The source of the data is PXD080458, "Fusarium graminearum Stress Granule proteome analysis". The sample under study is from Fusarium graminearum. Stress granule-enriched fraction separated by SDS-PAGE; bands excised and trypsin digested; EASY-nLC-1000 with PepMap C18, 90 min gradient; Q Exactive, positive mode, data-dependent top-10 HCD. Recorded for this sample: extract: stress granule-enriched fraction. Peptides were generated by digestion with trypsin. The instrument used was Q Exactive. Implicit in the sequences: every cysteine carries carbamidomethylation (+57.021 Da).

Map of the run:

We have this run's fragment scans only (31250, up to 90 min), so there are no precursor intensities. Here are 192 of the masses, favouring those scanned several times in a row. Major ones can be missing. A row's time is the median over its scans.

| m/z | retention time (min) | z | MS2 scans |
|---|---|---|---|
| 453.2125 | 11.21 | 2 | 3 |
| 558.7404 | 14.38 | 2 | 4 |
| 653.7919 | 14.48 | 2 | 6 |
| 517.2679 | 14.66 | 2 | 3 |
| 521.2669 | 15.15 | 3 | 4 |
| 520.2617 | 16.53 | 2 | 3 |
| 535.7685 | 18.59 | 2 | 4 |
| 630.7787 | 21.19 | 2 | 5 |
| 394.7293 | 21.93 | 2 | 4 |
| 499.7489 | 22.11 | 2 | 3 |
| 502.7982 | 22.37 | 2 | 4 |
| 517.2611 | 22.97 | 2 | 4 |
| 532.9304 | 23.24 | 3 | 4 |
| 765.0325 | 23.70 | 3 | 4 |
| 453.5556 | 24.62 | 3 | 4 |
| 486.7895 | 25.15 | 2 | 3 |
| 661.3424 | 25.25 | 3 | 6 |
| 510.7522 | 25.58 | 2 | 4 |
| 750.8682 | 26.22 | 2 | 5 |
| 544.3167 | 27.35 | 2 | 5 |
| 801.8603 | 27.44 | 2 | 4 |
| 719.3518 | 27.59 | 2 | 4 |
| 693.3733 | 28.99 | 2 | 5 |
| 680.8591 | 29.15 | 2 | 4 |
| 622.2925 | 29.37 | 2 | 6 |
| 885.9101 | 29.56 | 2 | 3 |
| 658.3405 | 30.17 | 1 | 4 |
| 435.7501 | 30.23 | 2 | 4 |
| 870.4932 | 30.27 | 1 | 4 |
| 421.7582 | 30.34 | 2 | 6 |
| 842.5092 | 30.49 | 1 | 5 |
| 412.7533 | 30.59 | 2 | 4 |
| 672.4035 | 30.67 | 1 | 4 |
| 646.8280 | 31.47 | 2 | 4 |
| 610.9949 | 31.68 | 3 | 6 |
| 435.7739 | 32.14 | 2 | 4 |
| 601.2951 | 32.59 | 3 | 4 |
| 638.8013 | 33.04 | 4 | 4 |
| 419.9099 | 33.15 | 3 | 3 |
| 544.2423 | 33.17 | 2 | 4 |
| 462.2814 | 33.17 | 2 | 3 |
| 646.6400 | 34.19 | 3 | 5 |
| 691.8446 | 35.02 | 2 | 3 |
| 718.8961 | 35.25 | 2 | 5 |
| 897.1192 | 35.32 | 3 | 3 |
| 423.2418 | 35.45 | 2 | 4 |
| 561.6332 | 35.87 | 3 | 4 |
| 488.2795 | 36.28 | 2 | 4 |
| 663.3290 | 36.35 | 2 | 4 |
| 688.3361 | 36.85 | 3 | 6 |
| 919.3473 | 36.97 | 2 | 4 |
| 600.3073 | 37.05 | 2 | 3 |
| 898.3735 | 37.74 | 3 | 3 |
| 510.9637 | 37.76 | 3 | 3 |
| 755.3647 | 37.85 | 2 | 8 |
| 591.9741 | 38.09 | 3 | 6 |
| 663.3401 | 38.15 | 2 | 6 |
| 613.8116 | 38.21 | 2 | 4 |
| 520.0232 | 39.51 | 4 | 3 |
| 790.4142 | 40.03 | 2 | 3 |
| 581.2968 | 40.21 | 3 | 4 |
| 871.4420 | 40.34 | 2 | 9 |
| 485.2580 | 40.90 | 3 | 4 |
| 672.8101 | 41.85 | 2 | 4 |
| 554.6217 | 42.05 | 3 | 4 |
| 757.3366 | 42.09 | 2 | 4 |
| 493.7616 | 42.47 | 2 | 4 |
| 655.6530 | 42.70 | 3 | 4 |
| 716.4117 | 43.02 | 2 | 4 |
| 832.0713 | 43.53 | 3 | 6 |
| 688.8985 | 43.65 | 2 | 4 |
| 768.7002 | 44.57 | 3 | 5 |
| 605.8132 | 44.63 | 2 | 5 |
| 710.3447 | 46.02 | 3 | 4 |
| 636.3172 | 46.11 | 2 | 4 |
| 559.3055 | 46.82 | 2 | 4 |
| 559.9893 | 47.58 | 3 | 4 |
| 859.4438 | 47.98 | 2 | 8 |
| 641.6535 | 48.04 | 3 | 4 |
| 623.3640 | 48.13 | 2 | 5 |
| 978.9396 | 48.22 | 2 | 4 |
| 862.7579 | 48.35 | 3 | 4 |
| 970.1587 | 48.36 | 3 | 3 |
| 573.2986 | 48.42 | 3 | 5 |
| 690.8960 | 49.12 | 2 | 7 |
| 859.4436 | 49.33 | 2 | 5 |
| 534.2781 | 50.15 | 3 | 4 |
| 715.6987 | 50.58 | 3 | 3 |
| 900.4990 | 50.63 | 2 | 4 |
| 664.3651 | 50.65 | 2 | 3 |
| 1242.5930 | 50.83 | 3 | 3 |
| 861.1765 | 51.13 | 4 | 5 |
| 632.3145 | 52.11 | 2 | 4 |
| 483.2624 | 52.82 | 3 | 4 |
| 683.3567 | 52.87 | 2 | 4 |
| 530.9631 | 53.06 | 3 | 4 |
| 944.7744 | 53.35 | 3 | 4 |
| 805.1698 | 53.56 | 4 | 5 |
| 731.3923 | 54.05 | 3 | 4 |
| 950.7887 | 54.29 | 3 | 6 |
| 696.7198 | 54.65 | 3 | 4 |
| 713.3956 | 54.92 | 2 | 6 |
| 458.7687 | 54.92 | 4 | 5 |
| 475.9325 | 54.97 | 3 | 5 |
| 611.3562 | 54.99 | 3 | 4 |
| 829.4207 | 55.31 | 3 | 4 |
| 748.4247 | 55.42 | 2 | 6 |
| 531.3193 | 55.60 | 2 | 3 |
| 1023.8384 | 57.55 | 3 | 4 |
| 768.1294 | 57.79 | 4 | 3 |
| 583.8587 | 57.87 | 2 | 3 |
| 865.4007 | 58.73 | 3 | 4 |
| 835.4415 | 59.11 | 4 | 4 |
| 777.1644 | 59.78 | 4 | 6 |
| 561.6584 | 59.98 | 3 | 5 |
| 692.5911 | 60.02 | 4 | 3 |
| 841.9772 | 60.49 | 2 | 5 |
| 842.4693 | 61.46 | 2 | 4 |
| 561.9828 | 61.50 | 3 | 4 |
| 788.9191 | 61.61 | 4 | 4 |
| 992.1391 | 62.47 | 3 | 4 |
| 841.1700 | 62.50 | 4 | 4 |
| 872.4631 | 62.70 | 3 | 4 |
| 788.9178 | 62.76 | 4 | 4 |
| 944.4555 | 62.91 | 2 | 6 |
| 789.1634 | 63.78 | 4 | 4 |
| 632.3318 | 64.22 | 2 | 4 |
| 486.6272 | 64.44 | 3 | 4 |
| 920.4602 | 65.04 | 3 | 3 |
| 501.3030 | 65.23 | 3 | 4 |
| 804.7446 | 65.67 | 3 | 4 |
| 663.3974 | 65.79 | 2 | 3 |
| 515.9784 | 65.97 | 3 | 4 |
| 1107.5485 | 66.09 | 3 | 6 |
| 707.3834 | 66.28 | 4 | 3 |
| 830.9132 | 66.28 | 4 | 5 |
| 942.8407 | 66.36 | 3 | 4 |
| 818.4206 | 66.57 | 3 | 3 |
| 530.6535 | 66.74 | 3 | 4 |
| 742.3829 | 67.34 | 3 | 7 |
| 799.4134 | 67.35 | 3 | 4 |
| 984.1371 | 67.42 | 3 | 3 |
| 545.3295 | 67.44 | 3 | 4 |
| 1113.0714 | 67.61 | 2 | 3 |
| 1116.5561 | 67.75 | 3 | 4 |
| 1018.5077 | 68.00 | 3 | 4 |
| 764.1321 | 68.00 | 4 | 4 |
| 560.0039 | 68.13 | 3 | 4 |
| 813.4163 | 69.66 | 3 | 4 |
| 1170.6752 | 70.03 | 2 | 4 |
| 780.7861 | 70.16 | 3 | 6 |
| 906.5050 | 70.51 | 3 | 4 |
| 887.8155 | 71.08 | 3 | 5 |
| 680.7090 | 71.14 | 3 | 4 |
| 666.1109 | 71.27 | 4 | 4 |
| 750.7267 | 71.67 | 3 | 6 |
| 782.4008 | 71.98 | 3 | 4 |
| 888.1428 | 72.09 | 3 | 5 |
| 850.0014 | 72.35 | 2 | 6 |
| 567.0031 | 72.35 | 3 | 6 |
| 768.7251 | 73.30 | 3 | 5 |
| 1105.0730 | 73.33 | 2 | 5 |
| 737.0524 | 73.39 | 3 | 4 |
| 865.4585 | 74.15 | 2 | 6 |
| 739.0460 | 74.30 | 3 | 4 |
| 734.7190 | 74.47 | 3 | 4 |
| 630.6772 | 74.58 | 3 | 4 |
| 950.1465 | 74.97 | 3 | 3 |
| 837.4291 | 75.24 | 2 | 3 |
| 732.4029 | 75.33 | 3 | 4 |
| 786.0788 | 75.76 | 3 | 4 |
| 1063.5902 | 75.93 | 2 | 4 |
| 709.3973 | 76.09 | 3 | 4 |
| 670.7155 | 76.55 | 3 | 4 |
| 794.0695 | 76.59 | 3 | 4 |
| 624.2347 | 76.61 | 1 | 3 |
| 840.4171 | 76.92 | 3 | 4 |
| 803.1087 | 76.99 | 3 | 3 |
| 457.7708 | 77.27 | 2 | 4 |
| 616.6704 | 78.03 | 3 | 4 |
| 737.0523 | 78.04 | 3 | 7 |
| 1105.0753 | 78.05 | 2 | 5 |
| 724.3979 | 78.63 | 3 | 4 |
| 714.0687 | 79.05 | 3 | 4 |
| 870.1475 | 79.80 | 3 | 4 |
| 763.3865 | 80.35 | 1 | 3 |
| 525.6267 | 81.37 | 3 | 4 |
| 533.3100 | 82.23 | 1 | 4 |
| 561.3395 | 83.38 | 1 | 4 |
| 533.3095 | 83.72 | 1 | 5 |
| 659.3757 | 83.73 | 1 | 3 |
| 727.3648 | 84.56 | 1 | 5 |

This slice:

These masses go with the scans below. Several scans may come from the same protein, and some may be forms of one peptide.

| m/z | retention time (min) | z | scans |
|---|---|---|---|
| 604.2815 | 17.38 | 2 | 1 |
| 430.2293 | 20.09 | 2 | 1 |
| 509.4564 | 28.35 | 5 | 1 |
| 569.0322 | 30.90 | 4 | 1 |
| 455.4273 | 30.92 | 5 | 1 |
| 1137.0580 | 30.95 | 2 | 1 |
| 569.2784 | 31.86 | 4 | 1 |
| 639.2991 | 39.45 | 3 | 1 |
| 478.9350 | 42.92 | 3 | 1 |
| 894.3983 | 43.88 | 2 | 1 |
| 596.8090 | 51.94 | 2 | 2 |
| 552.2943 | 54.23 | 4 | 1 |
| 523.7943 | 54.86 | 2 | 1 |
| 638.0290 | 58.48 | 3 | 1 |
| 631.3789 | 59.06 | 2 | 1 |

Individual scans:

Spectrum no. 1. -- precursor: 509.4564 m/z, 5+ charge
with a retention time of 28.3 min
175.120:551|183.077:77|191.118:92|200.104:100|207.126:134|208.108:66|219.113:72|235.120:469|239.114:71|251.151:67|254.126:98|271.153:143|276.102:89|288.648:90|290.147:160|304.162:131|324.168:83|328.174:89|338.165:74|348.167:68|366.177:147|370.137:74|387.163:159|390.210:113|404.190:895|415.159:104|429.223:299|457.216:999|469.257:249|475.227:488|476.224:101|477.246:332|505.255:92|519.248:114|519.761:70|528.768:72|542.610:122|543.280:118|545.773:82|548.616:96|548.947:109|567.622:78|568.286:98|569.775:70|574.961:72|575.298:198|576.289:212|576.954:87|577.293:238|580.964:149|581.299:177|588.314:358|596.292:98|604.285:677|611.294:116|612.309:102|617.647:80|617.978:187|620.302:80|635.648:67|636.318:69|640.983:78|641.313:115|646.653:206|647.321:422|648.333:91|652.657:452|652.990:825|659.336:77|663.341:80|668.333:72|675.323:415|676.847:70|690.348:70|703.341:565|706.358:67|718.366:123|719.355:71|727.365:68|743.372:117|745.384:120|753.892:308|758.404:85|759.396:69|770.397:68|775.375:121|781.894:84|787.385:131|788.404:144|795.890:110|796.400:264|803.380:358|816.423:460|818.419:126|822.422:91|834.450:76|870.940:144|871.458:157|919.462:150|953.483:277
Top hit: NRGEFAQPHTTITHHLDLANDR
Confidence in the match: 99%
Not ruled out: n/a
Ions assigned: 175.120 [y1], 290.147 [y2], 404.190 [y3], 475.227 [y4], 588.314 [y5], 703.341 [y6], 816.423 [y7], 953.483 [y8], 477.246 [y8^2], 545.773 [y9^2], 596.292 [y10^2], 753.892 [y13^2], 822.422 [y14^2], 548.616 [y14^3], 870.940 [y15^2], 580.964 [y15^3], 271.153 [b2], 328.174 [b3], 457.216 [b4], 604.285 [b5], 675.323 [b6], 338.165 [b6^2], 803.380 [b7], 519.248 [b9^2], 569.775 [b10^2], 620.302 [b11^2], 676.847 [b12^2], 727.365 [b13^2], 795.890 [b14^2], 652.657 [b17^3], 690.348 [b18^3], 387.163 [y3-17], 745.384 [y13-17^2], 254.126 [b2-17], 611.294 [b11-18^2], 668.333 [b12-17^2], 718.366 [b13-18^2], 787.385 [b14-17^2], 429.223 [a4], 576.289 [a5], 191.118 [FA-28 internal], 200.104 [AQ internal], 207.126 [PH-28 internal], 219.113 [FA internal], 235.120 [PH internal], 239.114 [HT internal], 251.151 [HL internal], 366.177 [HLD internal], 548.947 [y14^3 13C], 581.299 [y15^3 13C], 652.990 [b17^3 13C]

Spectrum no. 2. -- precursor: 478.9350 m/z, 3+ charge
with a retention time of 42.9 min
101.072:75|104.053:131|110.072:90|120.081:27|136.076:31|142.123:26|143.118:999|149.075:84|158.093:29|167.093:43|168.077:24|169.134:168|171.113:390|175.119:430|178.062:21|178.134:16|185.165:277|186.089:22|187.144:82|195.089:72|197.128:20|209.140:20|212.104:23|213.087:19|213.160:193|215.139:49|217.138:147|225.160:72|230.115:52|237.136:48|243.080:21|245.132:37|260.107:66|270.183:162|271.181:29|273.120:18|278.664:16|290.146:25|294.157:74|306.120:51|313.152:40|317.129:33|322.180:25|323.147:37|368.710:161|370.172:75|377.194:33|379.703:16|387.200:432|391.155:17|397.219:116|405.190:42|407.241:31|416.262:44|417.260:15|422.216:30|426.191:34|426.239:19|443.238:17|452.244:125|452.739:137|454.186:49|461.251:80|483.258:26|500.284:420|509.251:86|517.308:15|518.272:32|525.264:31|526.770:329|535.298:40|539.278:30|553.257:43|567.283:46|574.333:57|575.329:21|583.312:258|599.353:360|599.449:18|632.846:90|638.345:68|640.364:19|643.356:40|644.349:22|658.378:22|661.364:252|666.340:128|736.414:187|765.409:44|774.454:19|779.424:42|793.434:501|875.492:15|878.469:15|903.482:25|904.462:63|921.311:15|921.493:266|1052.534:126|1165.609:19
Top hit: GLVLMQGHVLPDR
Confidence in the match: 99%
Not ruled out: n/a
Ions assigned: 175.119 [y1], 290.146 [y2], 387.200 [y3], 500.284 [y4], 599.353 [y5], 736.414 [y6], 368.710 [y6^2], 793.434 [y7], 397.219 [y7^2], 921.493 [y8], 461.251 [y8^2], 1052.534 [y9], 526.770 [y9^2], 1165.609 [y10], 583.312 [y10^2], 632.846 [y11^2], 171.113 [b2], 270.183 [b3], 158.093 [y1-17], 273.120 [y2-17], 370.172 [y3-17], 483.258 [y4-17], 903.482 [y8-18], 904.462 [y8-17], 452.244 [y8-18^2], 452.739 [y8-17^2], 143.118 [a2], 167.093 [GH-28 internal], 185.165 [LV-28 internal], 186.089 [QG internal], 195.089 [GH internal], 209.140 [HV-28 internal], 213.087 [PD internal], 213.160 [LV internal], 217.138 [LM-28 internal], 237.136 [HV internal], 245.132 [LM internal], 260.107 [MQ internal], 294.157 [GHV internal], 317.129 [MQG internal], 323.147 [QGH internal], 407.241 [GHVL internal], 422.216 [QGHV internal], 454.186 [MQGH internal], 101.072 [Q immonium], 104.053 [M immonium], 110.072 [H immonium]
Probable second peptide in the scan: ITITQTISGTGALR/3 at m/z 477.94, with 215.139 [b2], 416.262 [y4], 517.308 [y5], 574.333 [y6], 658.378 [b6], 661.364 [y7], 774.454 [y8], 875.492 [y9]

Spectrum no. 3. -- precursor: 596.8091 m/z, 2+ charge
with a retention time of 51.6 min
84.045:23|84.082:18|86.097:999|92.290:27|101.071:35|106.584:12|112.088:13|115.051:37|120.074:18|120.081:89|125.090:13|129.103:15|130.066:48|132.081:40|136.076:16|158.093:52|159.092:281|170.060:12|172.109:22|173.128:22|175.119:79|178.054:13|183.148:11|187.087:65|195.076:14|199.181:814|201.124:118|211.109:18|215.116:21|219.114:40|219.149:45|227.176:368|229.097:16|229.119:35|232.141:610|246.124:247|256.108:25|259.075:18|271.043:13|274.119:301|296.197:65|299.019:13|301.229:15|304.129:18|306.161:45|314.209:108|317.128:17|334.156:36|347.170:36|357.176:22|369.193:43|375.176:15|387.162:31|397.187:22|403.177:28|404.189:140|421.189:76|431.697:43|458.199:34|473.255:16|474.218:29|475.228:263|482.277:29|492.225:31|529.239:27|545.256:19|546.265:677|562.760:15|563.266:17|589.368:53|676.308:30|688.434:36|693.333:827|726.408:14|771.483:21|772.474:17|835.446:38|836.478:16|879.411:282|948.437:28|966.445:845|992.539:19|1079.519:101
Top hit: LLSWFAAGDGR
Confidence in the match: 99%
Not ruled out: n/a
Ions assigned: 175.119 [y1], 232.141 [y2], 347.170 [y3], 404.189 [y4], 475.228 [y5], 546.265 [y6], 693.333 [y7], 879.411 [y8], 966.445 [y9], 227.176 [b2], 314.209 [b3], 158.093 [y1-17], 215.116 [y2-17], 387.162 [y4-17], 458.199 [y5-17], 529.239 [y6-17], 676.308 [y7-17], 431.697 [y8-17^2], 948.437 [y9-18], 296.197 [b3-18], 482.277 [b4-18], 199.181 [a2], 173.128 [LS-28 internal], 201.124 [LS internal], 219.114 [FA internal], 246.124 [SW-28 internal], 256.108 [SW-18 internal], 274.119 [SW internal], 306.161 [WF-28 internal], 334.156 [WF internal], 403.177 [SWF-18 internal], 421.189 [SWF internal], 492.225 [SWFA internal], 86.097 [L/I immonium], 112.088 [R-17 immonium], 120.081 [F immonium], 159.092 [W immonium]

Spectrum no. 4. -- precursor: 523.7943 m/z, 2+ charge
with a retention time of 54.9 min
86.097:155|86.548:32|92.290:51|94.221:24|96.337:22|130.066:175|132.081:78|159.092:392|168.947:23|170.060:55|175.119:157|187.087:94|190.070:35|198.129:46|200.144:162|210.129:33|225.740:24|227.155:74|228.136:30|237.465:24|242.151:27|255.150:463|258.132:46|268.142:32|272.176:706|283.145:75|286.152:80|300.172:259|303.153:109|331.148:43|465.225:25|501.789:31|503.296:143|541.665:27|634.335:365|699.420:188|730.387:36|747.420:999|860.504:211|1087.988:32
Top hit: WLLMSLQR
Confidence in the match: 99%
Not ruled out: n/a
Ions assigned: 175.119 [y1], 503.296 [y4], 634.335 [y5], 747.420 [y6], 860.504 [y7], 300.172 [b2], 286.152 [y2-17], 730.387 [y6-17], 272.176 [a2], 242.151 [LQ internal], 86.097 [L/I immonium], 159.092 [W immonium]

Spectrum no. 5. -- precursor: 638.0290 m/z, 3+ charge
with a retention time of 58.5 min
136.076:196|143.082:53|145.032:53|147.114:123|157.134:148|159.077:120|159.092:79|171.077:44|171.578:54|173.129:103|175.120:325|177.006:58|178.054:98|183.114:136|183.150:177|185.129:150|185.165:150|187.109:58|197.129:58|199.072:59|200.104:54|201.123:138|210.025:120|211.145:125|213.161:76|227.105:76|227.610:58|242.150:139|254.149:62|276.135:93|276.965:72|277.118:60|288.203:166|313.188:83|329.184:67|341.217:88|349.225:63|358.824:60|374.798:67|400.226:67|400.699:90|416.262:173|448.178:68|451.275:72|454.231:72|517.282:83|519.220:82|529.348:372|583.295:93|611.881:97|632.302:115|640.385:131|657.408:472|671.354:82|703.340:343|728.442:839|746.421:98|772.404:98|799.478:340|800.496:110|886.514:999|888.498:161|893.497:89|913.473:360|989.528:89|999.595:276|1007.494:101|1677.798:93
Top hit: IAFQGDAPILSAAQLQIR
Confidence in the match: 99%
Not ruled out: n/a
Ions assigned: 175.120 [y1], 288.203 [y2], 416.262 [y3], 529.348 [y4], 657.408 [y5], 728.442 [y6], 799.478 [y7], 886.514 [y8], 999.595 [y9], 185.129 [b2], 517.282 [b5], 632.302 [b6], 703.340 [b7], 913.473 [b9], 640.385 [y5-17], 157.134 [a2], 143.082 [AA internal], 159.077 [SA internal], 173.129 [LS-28 internal], 183.114 [LS-18 internal], 183.150 [PI-28 internal], 200.104 [AQ internal], 201.123 [LS internal], 211.145 [PI internal], 242.150 [QL internal], 276.135 [FQ internal], 313.188 [AQL internal]

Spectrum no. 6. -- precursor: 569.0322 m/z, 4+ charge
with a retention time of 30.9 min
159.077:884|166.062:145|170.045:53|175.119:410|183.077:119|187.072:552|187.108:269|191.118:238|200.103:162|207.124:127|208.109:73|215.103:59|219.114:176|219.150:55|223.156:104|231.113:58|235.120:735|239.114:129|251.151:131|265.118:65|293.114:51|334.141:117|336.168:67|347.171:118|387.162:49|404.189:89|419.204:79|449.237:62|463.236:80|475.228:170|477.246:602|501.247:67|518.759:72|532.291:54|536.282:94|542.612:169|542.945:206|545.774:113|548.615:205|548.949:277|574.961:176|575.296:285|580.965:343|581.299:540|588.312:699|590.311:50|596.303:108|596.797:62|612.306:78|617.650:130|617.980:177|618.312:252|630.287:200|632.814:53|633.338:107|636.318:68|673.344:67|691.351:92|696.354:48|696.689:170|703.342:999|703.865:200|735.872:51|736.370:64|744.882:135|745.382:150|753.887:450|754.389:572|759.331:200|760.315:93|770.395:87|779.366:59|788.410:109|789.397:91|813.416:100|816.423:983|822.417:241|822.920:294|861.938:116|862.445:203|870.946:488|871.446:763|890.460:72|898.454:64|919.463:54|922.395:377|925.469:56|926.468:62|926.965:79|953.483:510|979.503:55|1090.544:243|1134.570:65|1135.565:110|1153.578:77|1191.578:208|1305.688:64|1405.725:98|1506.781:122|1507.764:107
Against scan 1, this peptide measures about 270.15 Da lighter. The peaks in common include that scan's y8^2, y9^2, y10^2, y13^2, y14^2, y14^3, y15^2 and y15^3. Moved by the same mass: that scan's b4 to 187.072 (b2 here), b5 to 334.141 (b3 here).
Top hit: GEFAQPHTTITHHLDLANDR
Confidence in the match: 99%
Not ruled out: n/a
Ions assigned: 175.119 [y1], 404.189 [y3], 475.228 [y4], 588.312 [y5], 703.342 [y6], 816.423 [y7], 953.483 [y8], 477.246 [y8^2], 1090.544 [y9], 545.774 [y9^2], 596.303 [y10^2], 1405.725 [y12], 1506.781 [y13], 753.887 [y13^2], 822.417 [y14^2], 548.615 [y14^3], 870.946 [y15^2], 580.965 [y15^3], 696.354 [y18^3], 187.072 [b2], 334.141 [b3], 630.287 [b6], 744.882 [y13-18^2], 745.382 [y13-17^2], 813.416 [y14-18^2], 861.938 [y15-18^2], 926.468 [b17-18^2], 159.077 [a2], 191.118 [FA-28 internal], 200.103 [AQ internal], 207.124 [PH-28 internal], 219.114 [FA internal], 223.156 [HL-28 internal], 235.120 [PH internal], 239.114 [HT internal], 251.151 [HL internal], 336.168 [PHT internal], 347.171 [FAQ internal], 548.949 [y14^3 13C], 581.299 [y15^3 13C], 754.389 [y13^2 13C], 822.920 [y14^2 13C], 862.445 [y15-18^2 13C], 871.446 [y15^2 13C], 926.965 [b17-18^2 13C]

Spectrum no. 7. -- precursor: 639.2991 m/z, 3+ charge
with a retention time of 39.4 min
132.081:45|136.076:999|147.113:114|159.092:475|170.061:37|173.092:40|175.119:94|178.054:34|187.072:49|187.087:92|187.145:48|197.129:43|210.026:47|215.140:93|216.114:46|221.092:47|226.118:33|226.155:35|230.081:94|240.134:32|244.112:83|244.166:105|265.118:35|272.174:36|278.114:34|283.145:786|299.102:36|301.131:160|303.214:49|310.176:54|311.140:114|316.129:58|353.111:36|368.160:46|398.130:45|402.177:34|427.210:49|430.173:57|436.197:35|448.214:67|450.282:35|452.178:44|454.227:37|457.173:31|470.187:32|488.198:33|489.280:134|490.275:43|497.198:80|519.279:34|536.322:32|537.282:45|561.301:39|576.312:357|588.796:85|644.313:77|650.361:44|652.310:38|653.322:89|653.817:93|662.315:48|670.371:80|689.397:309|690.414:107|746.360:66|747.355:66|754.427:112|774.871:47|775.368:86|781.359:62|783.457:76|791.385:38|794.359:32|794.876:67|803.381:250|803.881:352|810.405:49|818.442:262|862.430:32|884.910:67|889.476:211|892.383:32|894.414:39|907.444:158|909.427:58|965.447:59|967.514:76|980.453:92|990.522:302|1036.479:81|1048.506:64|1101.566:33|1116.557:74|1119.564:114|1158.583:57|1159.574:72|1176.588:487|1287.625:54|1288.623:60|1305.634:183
Top hit: FYGGWEGETAELSGERK
Confidence in the match: 99%
Not ruled out: n/a
Ions assigned: 147.113 [y1], 303.214 [y2], 489.280 [y4], 576.312 [y5], 689.397 [y6], 818.442 [y7], 889.476 [y8], 990.522 [y9], 1119.564 [y10], 1176.588 [y11], 588.796 [y11^2], 1305.634 [y12], 653.322 [y12^2], 746.360 [y13^2], 774.871 [y14^2], 803.381 [y15^2], 884.910 [y16^2], 311.140 [b2], 368.160 [b3], 1101.566 [y10-18], 1158.583 [y11-18], 1159.574 [y11-17], 1287.625 [y12-18], 644.313 [y12-18^2], 794.876 [y15-17^2], 283.145 [a2], 173.092 [TA internal], 187.072 [EG internal], 221.092 [YG internal], 278.114 [YGG internal], 301.131 [GGW internal], 316.129 [WE internal], 430.173 [GGWE internal], 136.076 [Y immonium], 159.092 [W immonium], 775.368 [y14^2 13C], 803.881 [y15^2 13C], 1288.623 [y12-18 13C]

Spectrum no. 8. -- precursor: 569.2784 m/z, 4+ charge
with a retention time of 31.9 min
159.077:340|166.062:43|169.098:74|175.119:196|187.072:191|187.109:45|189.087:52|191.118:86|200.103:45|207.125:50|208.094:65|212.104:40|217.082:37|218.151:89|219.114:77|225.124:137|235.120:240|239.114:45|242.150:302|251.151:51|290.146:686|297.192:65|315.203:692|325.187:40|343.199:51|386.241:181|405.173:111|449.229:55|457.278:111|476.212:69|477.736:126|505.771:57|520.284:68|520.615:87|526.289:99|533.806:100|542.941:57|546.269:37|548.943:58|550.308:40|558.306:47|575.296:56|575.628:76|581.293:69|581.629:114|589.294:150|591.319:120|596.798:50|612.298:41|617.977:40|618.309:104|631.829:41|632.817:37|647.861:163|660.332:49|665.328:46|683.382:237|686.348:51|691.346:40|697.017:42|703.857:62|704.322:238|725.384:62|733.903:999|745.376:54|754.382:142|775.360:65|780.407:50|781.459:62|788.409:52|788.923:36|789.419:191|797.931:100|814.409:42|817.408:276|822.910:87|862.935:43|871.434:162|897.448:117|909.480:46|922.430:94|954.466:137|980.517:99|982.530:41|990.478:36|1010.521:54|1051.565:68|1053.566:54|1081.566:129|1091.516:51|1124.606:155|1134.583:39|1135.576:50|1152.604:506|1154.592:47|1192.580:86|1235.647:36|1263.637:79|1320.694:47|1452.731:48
Against scan 6, the neutral mass is about 0.98 Da heavier. Recurring here: scan 6's b2 and y1. Shifted by that mass: that scan's y4 to 476.212, y5 to 589.294, y6 to 704.322, y7 to 817.408, y8 to 954.466.
Top hit: GEFAQPHTTITHHLDLAN[Deamidated]DR
Confidence in the match: 99%
Not ruled out: n/a
Ions assigned: 175.119 [y1], 290.146 [y2], 476.212 [y4], 589.294 [y5], 704.322 [y6], 817.408 [y7], 954.466 [y8], 477.736 [y8^2], 1091.516 [y9], 546.269 [y9^2], 1192.580 [y10], 703.857 [y12^2], 754.382 [y13^2], 822.910 [y14^2], 548.943 [y14^3], 871.434 [y15^2], 581.293 [y15^3], 187.072 [b2], 405.173 [b4], 745.376 [y13-18^2], 159.077 [a2], 581.629 [y15^3 13C]

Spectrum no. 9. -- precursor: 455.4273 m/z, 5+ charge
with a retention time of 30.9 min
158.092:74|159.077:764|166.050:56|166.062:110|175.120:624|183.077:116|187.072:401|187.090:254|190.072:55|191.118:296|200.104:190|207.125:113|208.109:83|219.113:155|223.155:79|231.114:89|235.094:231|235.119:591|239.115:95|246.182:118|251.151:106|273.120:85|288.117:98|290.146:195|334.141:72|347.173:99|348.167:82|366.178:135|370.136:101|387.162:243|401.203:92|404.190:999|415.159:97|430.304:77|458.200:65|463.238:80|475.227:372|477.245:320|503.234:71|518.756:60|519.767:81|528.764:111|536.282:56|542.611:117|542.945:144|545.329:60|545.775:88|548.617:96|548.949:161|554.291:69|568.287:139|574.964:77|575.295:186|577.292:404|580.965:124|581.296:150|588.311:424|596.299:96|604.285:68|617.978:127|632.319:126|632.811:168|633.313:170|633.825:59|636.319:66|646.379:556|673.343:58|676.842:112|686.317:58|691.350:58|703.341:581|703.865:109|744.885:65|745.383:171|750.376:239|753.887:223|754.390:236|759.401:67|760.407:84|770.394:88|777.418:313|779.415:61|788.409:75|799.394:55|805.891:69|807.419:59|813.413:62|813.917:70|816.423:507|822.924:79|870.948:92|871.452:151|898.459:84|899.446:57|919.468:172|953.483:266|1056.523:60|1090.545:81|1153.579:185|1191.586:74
Same neutral mass as scan 6, in a different charge state and at about the same time. Recurring here: scan 6's y8^2, y9, y9^2, y10^2, y13^2, y14^3, y15^2 and y15^3.
Top hit: GEFAQPHTTITHHLDLANDR
Confidence in the match: 99%
Not ruled out: n/a
Ions assigned: 175.120 [y1], 290.146 [y2], 404.190 [y3], 475.227 [y4], 588.311 [y5], 703.341 [y6], 816.423 [y7], 953.483 [y8], 477.245 [y8^2], 1090.545 [y9], 545.775 [y9^2], 1191.586 [y10], 596.299 [y10^2], 753.887 [y13^2], 548.617 [y14^3], 870.948 [y15^2], 580.965 [y15^3], 187.072 [b2], 334.141 [b3], 158.092 [y1-17], 273.120 [y2-17], 458.200 [y4-17], 686.317 [y6-17], 799.394 [y7-17], 744.885 [y13-18^2], 813.413 [y14-18^2], 159.077 [a2], 191.118 [FA-28 internal], 200.104 [AQ internal], 207.125 [PH-28 internal], 219.113 [FA internal], 223.155 [HL-28 internal], 235.119 [PH internal], 239.115 [HT internal], 251.151 [HL internal], 347.173 [FAQ internal], 366.178 [HLD internal], 503.234 [HHLD internal], 548.949 [y14^3 13C], 581.296 [y15^3 13C], 754.390 [y13^2 13C], 813.917 [y14-18^2 13C], 871.452 [y15^2 13C]

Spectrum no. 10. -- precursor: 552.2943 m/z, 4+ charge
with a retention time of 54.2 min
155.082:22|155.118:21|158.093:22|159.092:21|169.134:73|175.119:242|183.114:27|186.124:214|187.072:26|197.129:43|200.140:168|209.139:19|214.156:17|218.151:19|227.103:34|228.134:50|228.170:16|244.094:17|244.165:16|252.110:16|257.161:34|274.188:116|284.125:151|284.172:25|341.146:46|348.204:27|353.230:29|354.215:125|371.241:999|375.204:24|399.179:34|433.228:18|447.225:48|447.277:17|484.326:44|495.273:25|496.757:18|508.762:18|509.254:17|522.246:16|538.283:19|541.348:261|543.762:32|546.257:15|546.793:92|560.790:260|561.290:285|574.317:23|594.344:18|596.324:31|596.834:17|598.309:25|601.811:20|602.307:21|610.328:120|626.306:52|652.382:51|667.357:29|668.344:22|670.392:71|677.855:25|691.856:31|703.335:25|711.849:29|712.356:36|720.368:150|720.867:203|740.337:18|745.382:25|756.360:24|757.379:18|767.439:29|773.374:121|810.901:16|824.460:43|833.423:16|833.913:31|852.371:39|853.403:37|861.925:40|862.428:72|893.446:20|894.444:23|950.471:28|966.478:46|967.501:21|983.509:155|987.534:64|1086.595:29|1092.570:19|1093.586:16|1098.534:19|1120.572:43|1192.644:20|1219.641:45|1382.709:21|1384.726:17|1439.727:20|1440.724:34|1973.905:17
Top hit: NLFNHFPLHVYGPEGLPVR
Confidence in the match: 99%
Not ruled out: n/a
Ions assigned: 175.119 [y1], 274.188 [y2], 371.241 [y3], 186.124 [y3^2], 484.326 [y4], 541.348 [y5], 670.392 [y6], 767.439 [y7], 824.460 [y8], 987.534 [y9], 1086.595 [y10], 228.134 [b2], 375.204 [b3], 626.306 [b5], 773.374 [b6], 983.509 [b8], 1120.572 [b9], 560.790 [b9^2], 1219.641 [b10], 610.328 [b10^2], 1382.709 [b11], 691.856 [b11^2], 1439.727 [b12], 720.368 [b12^2], 833.423 [b14^2], 861.925 [b15^2], 158.093 [y1-17], 257.161 [y2-17], 353.230 [y3-18], 354.215 [y3-17], 652.382 [y6-18], 853.403 [b7-17], 966.478 [b8-17], 601.811 [b10-17^2], 711.849 [b12-17^2], 200.140 [a2], 598.309 [a5], 745.382 [a6], 1092.570 [a9], 155.082 [GP internal], 169.134 [PV-28 internal], 187.072 [EG internal], 197.129 [PV internal], 227.103 [PE internal], 252.110 [NH internal], 284.125 [GPE internal], 341.146 [GPEG internal], 348.204 [PLH internal], 399.179 [FNH internal], 495.273 [HFPL internal], 667.357 [PLHVYG internal], 561.290 [b9^2 13C], 602.307 [b10-17^2 13C], 712.356 [b12-17^2 13C], 720.867 [b12^2 13C], 862.428 [b15^2 13C], 1440.724 [b12 13C]

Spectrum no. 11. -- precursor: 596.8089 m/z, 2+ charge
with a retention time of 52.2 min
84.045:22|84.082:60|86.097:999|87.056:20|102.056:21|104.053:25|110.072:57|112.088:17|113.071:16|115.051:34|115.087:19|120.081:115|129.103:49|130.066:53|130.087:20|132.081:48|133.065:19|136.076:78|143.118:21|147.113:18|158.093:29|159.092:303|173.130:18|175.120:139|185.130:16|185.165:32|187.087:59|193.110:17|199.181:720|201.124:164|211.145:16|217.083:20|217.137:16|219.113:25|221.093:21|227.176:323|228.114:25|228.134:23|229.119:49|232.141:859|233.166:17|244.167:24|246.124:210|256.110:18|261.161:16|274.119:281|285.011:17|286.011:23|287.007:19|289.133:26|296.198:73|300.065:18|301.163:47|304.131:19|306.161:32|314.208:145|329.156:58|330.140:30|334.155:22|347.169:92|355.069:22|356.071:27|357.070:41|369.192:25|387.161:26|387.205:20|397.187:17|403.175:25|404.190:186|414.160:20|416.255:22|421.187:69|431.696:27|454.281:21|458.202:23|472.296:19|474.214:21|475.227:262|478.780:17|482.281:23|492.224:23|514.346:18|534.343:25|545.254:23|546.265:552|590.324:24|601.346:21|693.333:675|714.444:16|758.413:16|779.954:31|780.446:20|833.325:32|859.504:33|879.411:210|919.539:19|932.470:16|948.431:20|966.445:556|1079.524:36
The same precursor as scan 3. Shared peaks include scan 3's y2, y3, y4, y5, y6, y7, y8 and y9.
Top hit: LLSWFAAGDGR
Confidence in the match: 99%
Not ruled out: n/a
Ions assigned: 175.120 [y1], 232.141 [y2], 347.169 [y3], 404.190 [y4], 475.227 [y5], 546.265 [y6], 693.333 [y7], 879.411 [y8], 966.445 [y9], 1079.524 [y10], 227.176 [b2], 314.208 [b3], 158.093 [y1-17], 329.156 [y3-18], 330.140 [y3-17], 387.161 [y4-17], 458.202 [y5-17], 431.696 [y8-17^2], 948.431 [y9-18], 296.198 [b3-18], 482.281 [b4-18], 199.181 [a2], 173.130 [LS-28 internal], 201.124 [LS internal], 219.113 [FA internal], 246.124 [SW-28 internal], 256.110 [SW-18 internal], 274.119 [SW internal], 306.161 [WF-28 internal], 334.155 [WF internal], 369.192 [LSW-18 internal], 387.205 [LSW internal], 403.175 [SWF-18 internal], 421.187 [SWF internal], 492.224 [SWFA internal], 86.097 [L/I immonium], 112.088 [R-17 immonium], 120.081 [F immonium], 159.092 [W immonium]

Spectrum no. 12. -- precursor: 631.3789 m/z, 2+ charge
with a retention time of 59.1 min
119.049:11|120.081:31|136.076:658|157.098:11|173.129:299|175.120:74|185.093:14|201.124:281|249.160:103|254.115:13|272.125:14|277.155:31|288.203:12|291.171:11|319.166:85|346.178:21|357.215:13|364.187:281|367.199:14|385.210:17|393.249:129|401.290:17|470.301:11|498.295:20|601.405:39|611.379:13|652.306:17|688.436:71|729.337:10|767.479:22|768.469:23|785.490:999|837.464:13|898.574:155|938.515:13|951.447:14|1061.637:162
Top hit: SLYLPSSILLR
Confidence in the match: 99%
Not ruled out: n/a
Ions assigned: 175.120 [y1], 288.203 [y2], 401.290 [y3], 601.405 [y5], 688.436 [y6], 785.490 [y7], 393.249 [y7^2], 898.574 [y8], 1061.637 [y9], 201.124 [b2], 364.187 [b3], 767.479 [y7-18], 768.469 [y7-17], 346.178 [b3-18], 173.129 [a2], 157.098 [PS-28 internal], 185.093 [PS internal], 249.160 [LY-28 internal], 254.115 [PSS-18 internal], 272.125 [PSS internal], 277.155 [LY internal], 385.210 [LPSS internal], 498.295 [PSSIL internal], 611.379 [PSSILL internal], 136.076 [Y immonium]

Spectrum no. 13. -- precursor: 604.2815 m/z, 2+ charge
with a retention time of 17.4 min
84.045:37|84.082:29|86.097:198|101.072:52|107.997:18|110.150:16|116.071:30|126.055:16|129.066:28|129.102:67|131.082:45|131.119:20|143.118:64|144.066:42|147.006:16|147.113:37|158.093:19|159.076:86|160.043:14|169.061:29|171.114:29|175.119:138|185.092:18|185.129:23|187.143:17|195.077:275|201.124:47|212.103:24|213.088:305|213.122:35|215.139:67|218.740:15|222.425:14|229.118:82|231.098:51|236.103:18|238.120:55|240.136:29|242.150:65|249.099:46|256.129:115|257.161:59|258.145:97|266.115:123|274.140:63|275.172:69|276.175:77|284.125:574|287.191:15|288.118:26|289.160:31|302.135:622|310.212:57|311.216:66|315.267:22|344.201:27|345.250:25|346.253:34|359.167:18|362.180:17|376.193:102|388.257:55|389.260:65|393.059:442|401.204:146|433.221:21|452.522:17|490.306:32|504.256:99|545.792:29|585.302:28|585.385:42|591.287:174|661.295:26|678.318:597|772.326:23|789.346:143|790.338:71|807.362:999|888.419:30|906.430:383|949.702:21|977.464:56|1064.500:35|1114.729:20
Top hit: [Acetyl]-TSAVESSQSNR
Confidence in the match: 99%
Not ruled out: n/a
Ions assigned: 175.119 [y1], 289.160 [y2], 376.193 [y3], 504.256 [y4], 591.287 [y5], 678.318 [y6], 807.362 [y7], 906.430 [y8], 977.464 [y9], 1064.500 [y10], 144.066 [b1], 231.098 [b2], 302.135 [b3], 401.204 [b4], 158.093 [y1-17], 359.167 [y3-17], 661.295 [y6-17], 789.346 [y7-18], 790.338 [y7-17], 888.419 [y8-18], 213.088 [b2-18], 284.125 [b3-18], 116.071 [a1], 274.140 [a3], 131.082 [SA-28 internal], 143.118 [AV-28 internal], 159.076 [SA internal], 171.114 [AV internal], 201.124 [VE-28 internal], 229.118 [VE internal], 240.136 [SAV-18 internal], 258.145 [SAV internal], 84.045 [E-18 immonium], 101.072 [Q immonium]

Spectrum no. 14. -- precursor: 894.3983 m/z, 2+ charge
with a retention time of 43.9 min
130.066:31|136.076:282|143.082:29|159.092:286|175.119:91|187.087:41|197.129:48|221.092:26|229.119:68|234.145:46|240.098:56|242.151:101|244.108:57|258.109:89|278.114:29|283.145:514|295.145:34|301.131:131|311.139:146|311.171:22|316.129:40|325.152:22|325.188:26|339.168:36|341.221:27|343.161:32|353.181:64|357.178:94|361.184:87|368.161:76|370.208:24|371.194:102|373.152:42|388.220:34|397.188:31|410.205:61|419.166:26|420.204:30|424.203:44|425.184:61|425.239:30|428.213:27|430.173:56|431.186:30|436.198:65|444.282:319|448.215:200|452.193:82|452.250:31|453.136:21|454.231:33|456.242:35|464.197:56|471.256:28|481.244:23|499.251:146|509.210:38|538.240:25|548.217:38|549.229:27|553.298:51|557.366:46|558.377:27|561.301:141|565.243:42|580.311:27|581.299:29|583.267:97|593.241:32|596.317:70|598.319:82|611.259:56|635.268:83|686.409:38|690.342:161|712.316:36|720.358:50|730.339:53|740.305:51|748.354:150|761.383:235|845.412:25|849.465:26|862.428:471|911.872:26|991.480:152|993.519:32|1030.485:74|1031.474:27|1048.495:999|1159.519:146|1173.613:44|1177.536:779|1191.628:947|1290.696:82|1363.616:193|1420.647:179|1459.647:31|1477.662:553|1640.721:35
Against scan 7, the neutral mass is about 128.09 Da lighter. Shared peaks include that scan's b2 and b3. Moved by the same mass: that scan's y2 to 175.119 (y1 here), y4 to 361.184 (y3 here), y5 to 448.215 (y4 here), y6 to 561.301 (y5 here), y7 to 690.342 (y6 here).
Top hit: FYGGWEGETAELSGER
Confidence in the match: 99%
Not ruled out: n/a
Ions assigned: 175.119 [y1], 361.184 [y3], 448.215 [y4], 561.301 [y5], 690.342 [y6], 761.383 [y7], 862.428 [y8], 991.480 [y9], 1048.495 [y10], 1177.536 [y11], 1363.616 [y12], 1420.647 [y13], 1477.662 [y14], 1640.721 [y15], 311.139 [b2], 368.161 [b3], 425.184 [b4], 611.259 [b5], 740.305 [b6], 431.186 [y4-17], 1030.485 [y10-18], 1031.474 [y10-17], 1159.519 [y11-18], 1459.647 [y14-18], 283.145 [a2], 397.188 [a4], 583.267 [a5], 221.092 [YG internal], 244.108 [GW internal], 278.114 [YGG internal], 301.131 [GGW internal], 316.129 [WE internal], 373.152 [GWE internal], 430.173 [GGWE internal], 464.197 [YGGW internal], 136.076 [Y immonium], 159.092 [W immonium]
Probable second peptide in the scan: AAVEQVPTGSYELPLSK/2 at m/z 894.97, with 143.082 [b2], 234.145 [y2], 242.151 [b3], 371.194 [b4], 444.282 [y4], 499.251 [b5], 557.366 [y5], 598.319 [b6], 686.409 [y6], 1191.628 [y11], 1290.696 [y12]

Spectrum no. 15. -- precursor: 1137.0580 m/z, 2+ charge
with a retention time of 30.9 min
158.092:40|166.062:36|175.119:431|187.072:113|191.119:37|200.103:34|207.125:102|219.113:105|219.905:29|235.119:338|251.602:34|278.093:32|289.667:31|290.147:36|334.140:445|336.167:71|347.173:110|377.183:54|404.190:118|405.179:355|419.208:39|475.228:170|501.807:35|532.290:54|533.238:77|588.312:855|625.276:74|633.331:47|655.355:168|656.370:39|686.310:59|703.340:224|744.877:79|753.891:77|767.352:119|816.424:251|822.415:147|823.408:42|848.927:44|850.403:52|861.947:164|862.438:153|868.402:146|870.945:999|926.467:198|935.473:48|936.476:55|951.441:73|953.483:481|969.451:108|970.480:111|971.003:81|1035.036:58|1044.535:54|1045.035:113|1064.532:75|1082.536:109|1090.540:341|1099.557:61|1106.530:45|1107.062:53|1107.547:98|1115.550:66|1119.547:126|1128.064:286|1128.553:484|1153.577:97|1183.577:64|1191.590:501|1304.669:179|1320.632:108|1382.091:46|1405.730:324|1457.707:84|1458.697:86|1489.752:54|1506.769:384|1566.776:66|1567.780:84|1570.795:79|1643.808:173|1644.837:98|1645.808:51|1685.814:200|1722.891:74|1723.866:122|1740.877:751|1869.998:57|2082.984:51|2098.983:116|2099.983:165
The same neutral mass as scan 9, in a different charge state and at about the same time. The peaks in common include scan 9's y5, y6, y7, y8, y9, y10, y13^2 and y15^2.
Top hit: GEFAQPHTTITHHLDLANDR
Confidence in the match: 99%
Not ruled out: n/a
Ions assigned: 175.119 [y1], 290.147 [y2], 404.190 [y3], 475.228 [y4], 588.312 [y5], 703.340 [y6], 816.424 [y7], 953.483 [y8], 1090.540 [y9], 1191.590 [y10], 1304.669 [y11], 1405.730 [y12], 1506.769 [y13], 753.891 [y13^2], 1643.808 [y14], 822.415 [y14^2], 1740.877 [y15], 870.945 [y15^2], 970.480 [y17^2], 187.072 [b2], 334.140 [b3], 405.179 [b4], 533.238 [b5], 767.352 [b7], 868.402 [b8], 969.451 [b9], 1082.536 [b10], 1183.577 [b11], 1320.632 [b12], 1457.707 [b13], 1570.795 [b14], 1685.814 [b15], 935.473 [b17^2], 2098.983 [b19], 158.092 [y1-17], 686.310 [y6-17], 1489.752 [y13-17], 744.877 [y13-18^2], 1722.891 [y15-18], 1723.866 [y15-17], 861.947 [y15-18^2], 862.438 [y15-17^2], 1035.036 [y18-18^2], 1099.557 [y19-18^2], 951.441 [b9-18], 1064.532 [b10-18], 926.467 [b17-18^2], 377.183 [a4], 1128.064 [p-18^2], 1128.553 [p-17^2], 191.119 [FA-28 internal], 200.103 [AQ internal], 207.125 [PH-28 internal], 219.113 [FA internal], 235.119 [PH internal], 336.167 [PHT internal], 347.173 [FAQ internal], 2099.983 [b19 13C]

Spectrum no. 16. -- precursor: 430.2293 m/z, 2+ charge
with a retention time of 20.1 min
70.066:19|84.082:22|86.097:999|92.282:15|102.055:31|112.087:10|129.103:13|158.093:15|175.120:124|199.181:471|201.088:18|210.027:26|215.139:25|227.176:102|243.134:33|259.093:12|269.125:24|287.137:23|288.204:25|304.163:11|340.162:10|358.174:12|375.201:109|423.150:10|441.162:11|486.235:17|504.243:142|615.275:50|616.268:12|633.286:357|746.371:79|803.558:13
Top hit: LLEEAER
Confidence in the match: 70%
Not ruled out: ILEEAER, 30%
Leucine and isoleucine cannot be told apart here.
Ions assigned for the leading candidate: 175.120 [y1], 304.163 [y2], 375.201 [y3], 504.243 [y4], 633.286 [y5], 746.371 [y6], 227.176 [b2], 158.093 [y1-17], 287.137 [y2-17], 358.174 [y3-17], 486.235 [y4-18], 615.275 [y5-18], 199.181 [a2], 201.088 [EA internal], 215.139 [LE-28 internal], 243.134 [LE internal], 259.093 [EE internal], 86.097 [L/I immonium], 102.055 [E immonium], 112.087 [R-17 immonium]

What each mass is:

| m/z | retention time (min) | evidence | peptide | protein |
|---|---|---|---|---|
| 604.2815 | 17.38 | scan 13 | [Acetyl]-TSAVESSQSNR | Thioredoxin-like fold domain-containing protein (A0A4V6J713) |
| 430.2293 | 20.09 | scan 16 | LLEEAER (I or L uncertain) | ATP synthase mitochondrial F1 complex assembly factor 1 (A0A2H3GNX0) |
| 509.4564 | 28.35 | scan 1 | NRGEFAQPHTTITHHLDLANDR | ATP synthase mitochondrial F1 complex assembly factor 1 (A0A2H3GNX0) |
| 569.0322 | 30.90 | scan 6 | GEFAQPHTTITHHLDLANDR | ATP synthase mitochondrial F1 complex assembly factor 1 (A0A2H3GNX0) |
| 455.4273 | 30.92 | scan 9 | GEFAQPHTTITHHLDLANDR | ATP synthase mitochondrial F1 complex assembly factor 1 (A0A2H3GNX0) |
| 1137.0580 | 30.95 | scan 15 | GEFAQPHTTITHHLDLANDR | ATP synthase mitochondrial F1 complex assembly factor 1 (A0A2H3GNX0) |
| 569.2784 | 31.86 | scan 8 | GEFAQPHTTITHHLDLAN[Deamidated]DR | ATP synthase mitochondrial F1 complex assembly factor 1 (A0A2H3GNX0) |
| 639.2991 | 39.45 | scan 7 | FYGGWEGETAELSGERK | ATP synthase mitochondrial F1 complex assembly factor 1 (A0A2H3GNX0) |
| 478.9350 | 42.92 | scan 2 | GLVLMQGHVLPDR | ATP synthase mitochondrial F1 complex assembly factor 1 (A0A2H3GNX0) |
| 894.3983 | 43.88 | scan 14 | FYGGWEGETAELSGER | ATP synthase mitochondrial F1 complex assembly factor 1 (A0A2H3GNX0) |
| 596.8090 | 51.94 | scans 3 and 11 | LLSWFAAGDGR | ATP synthase mitochondrial F1 complex assembly factor 1 (A0A2H3GNX0) |
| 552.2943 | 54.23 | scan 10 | NLFNHFPLHVYGPEGLPVR | Thioredoxin-like fold domain-containing protein (A0A4V6J713) |
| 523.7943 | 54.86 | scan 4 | WLLMSLQR | ATP synthase mitochondrial F1 complex assembly factor 1 (A0A2H3GNX0) |
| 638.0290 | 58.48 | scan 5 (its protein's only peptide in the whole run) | IAFQGDAPILSAAQLQIR | Mitochondrial zinc maintenance protein 1, mitochondrial (A0A2H3FWF9) (rests on one peptide) |
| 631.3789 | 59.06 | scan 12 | SLYLPSSILLR | Thioredoxin-like fold domain-containing protein (A0A4V6J713) |

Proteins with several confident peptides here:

- Scans 1, 2, 3, 4, 6, 7, 8, 9, 11, 14, 15 and 16: 8 peptides of ATP synthase mitochondrial F1 complex assembly factor 1 (FUG_LOCUS472494, A0A2H3GNX0, Gibberella zeae). These scans cover residues 235-269, 278-302, 311-321 and 327-333 of its 335 residues.
- Scans 10, 12 and 13: 3 peptides of Thioredoxin-like fold domain-containing protein (FUG_LOCUS35196, A0A4V6J713, Gibberella zeae). These scans cover residues 2-12, 22-40 and 170-180 of its 289 residues.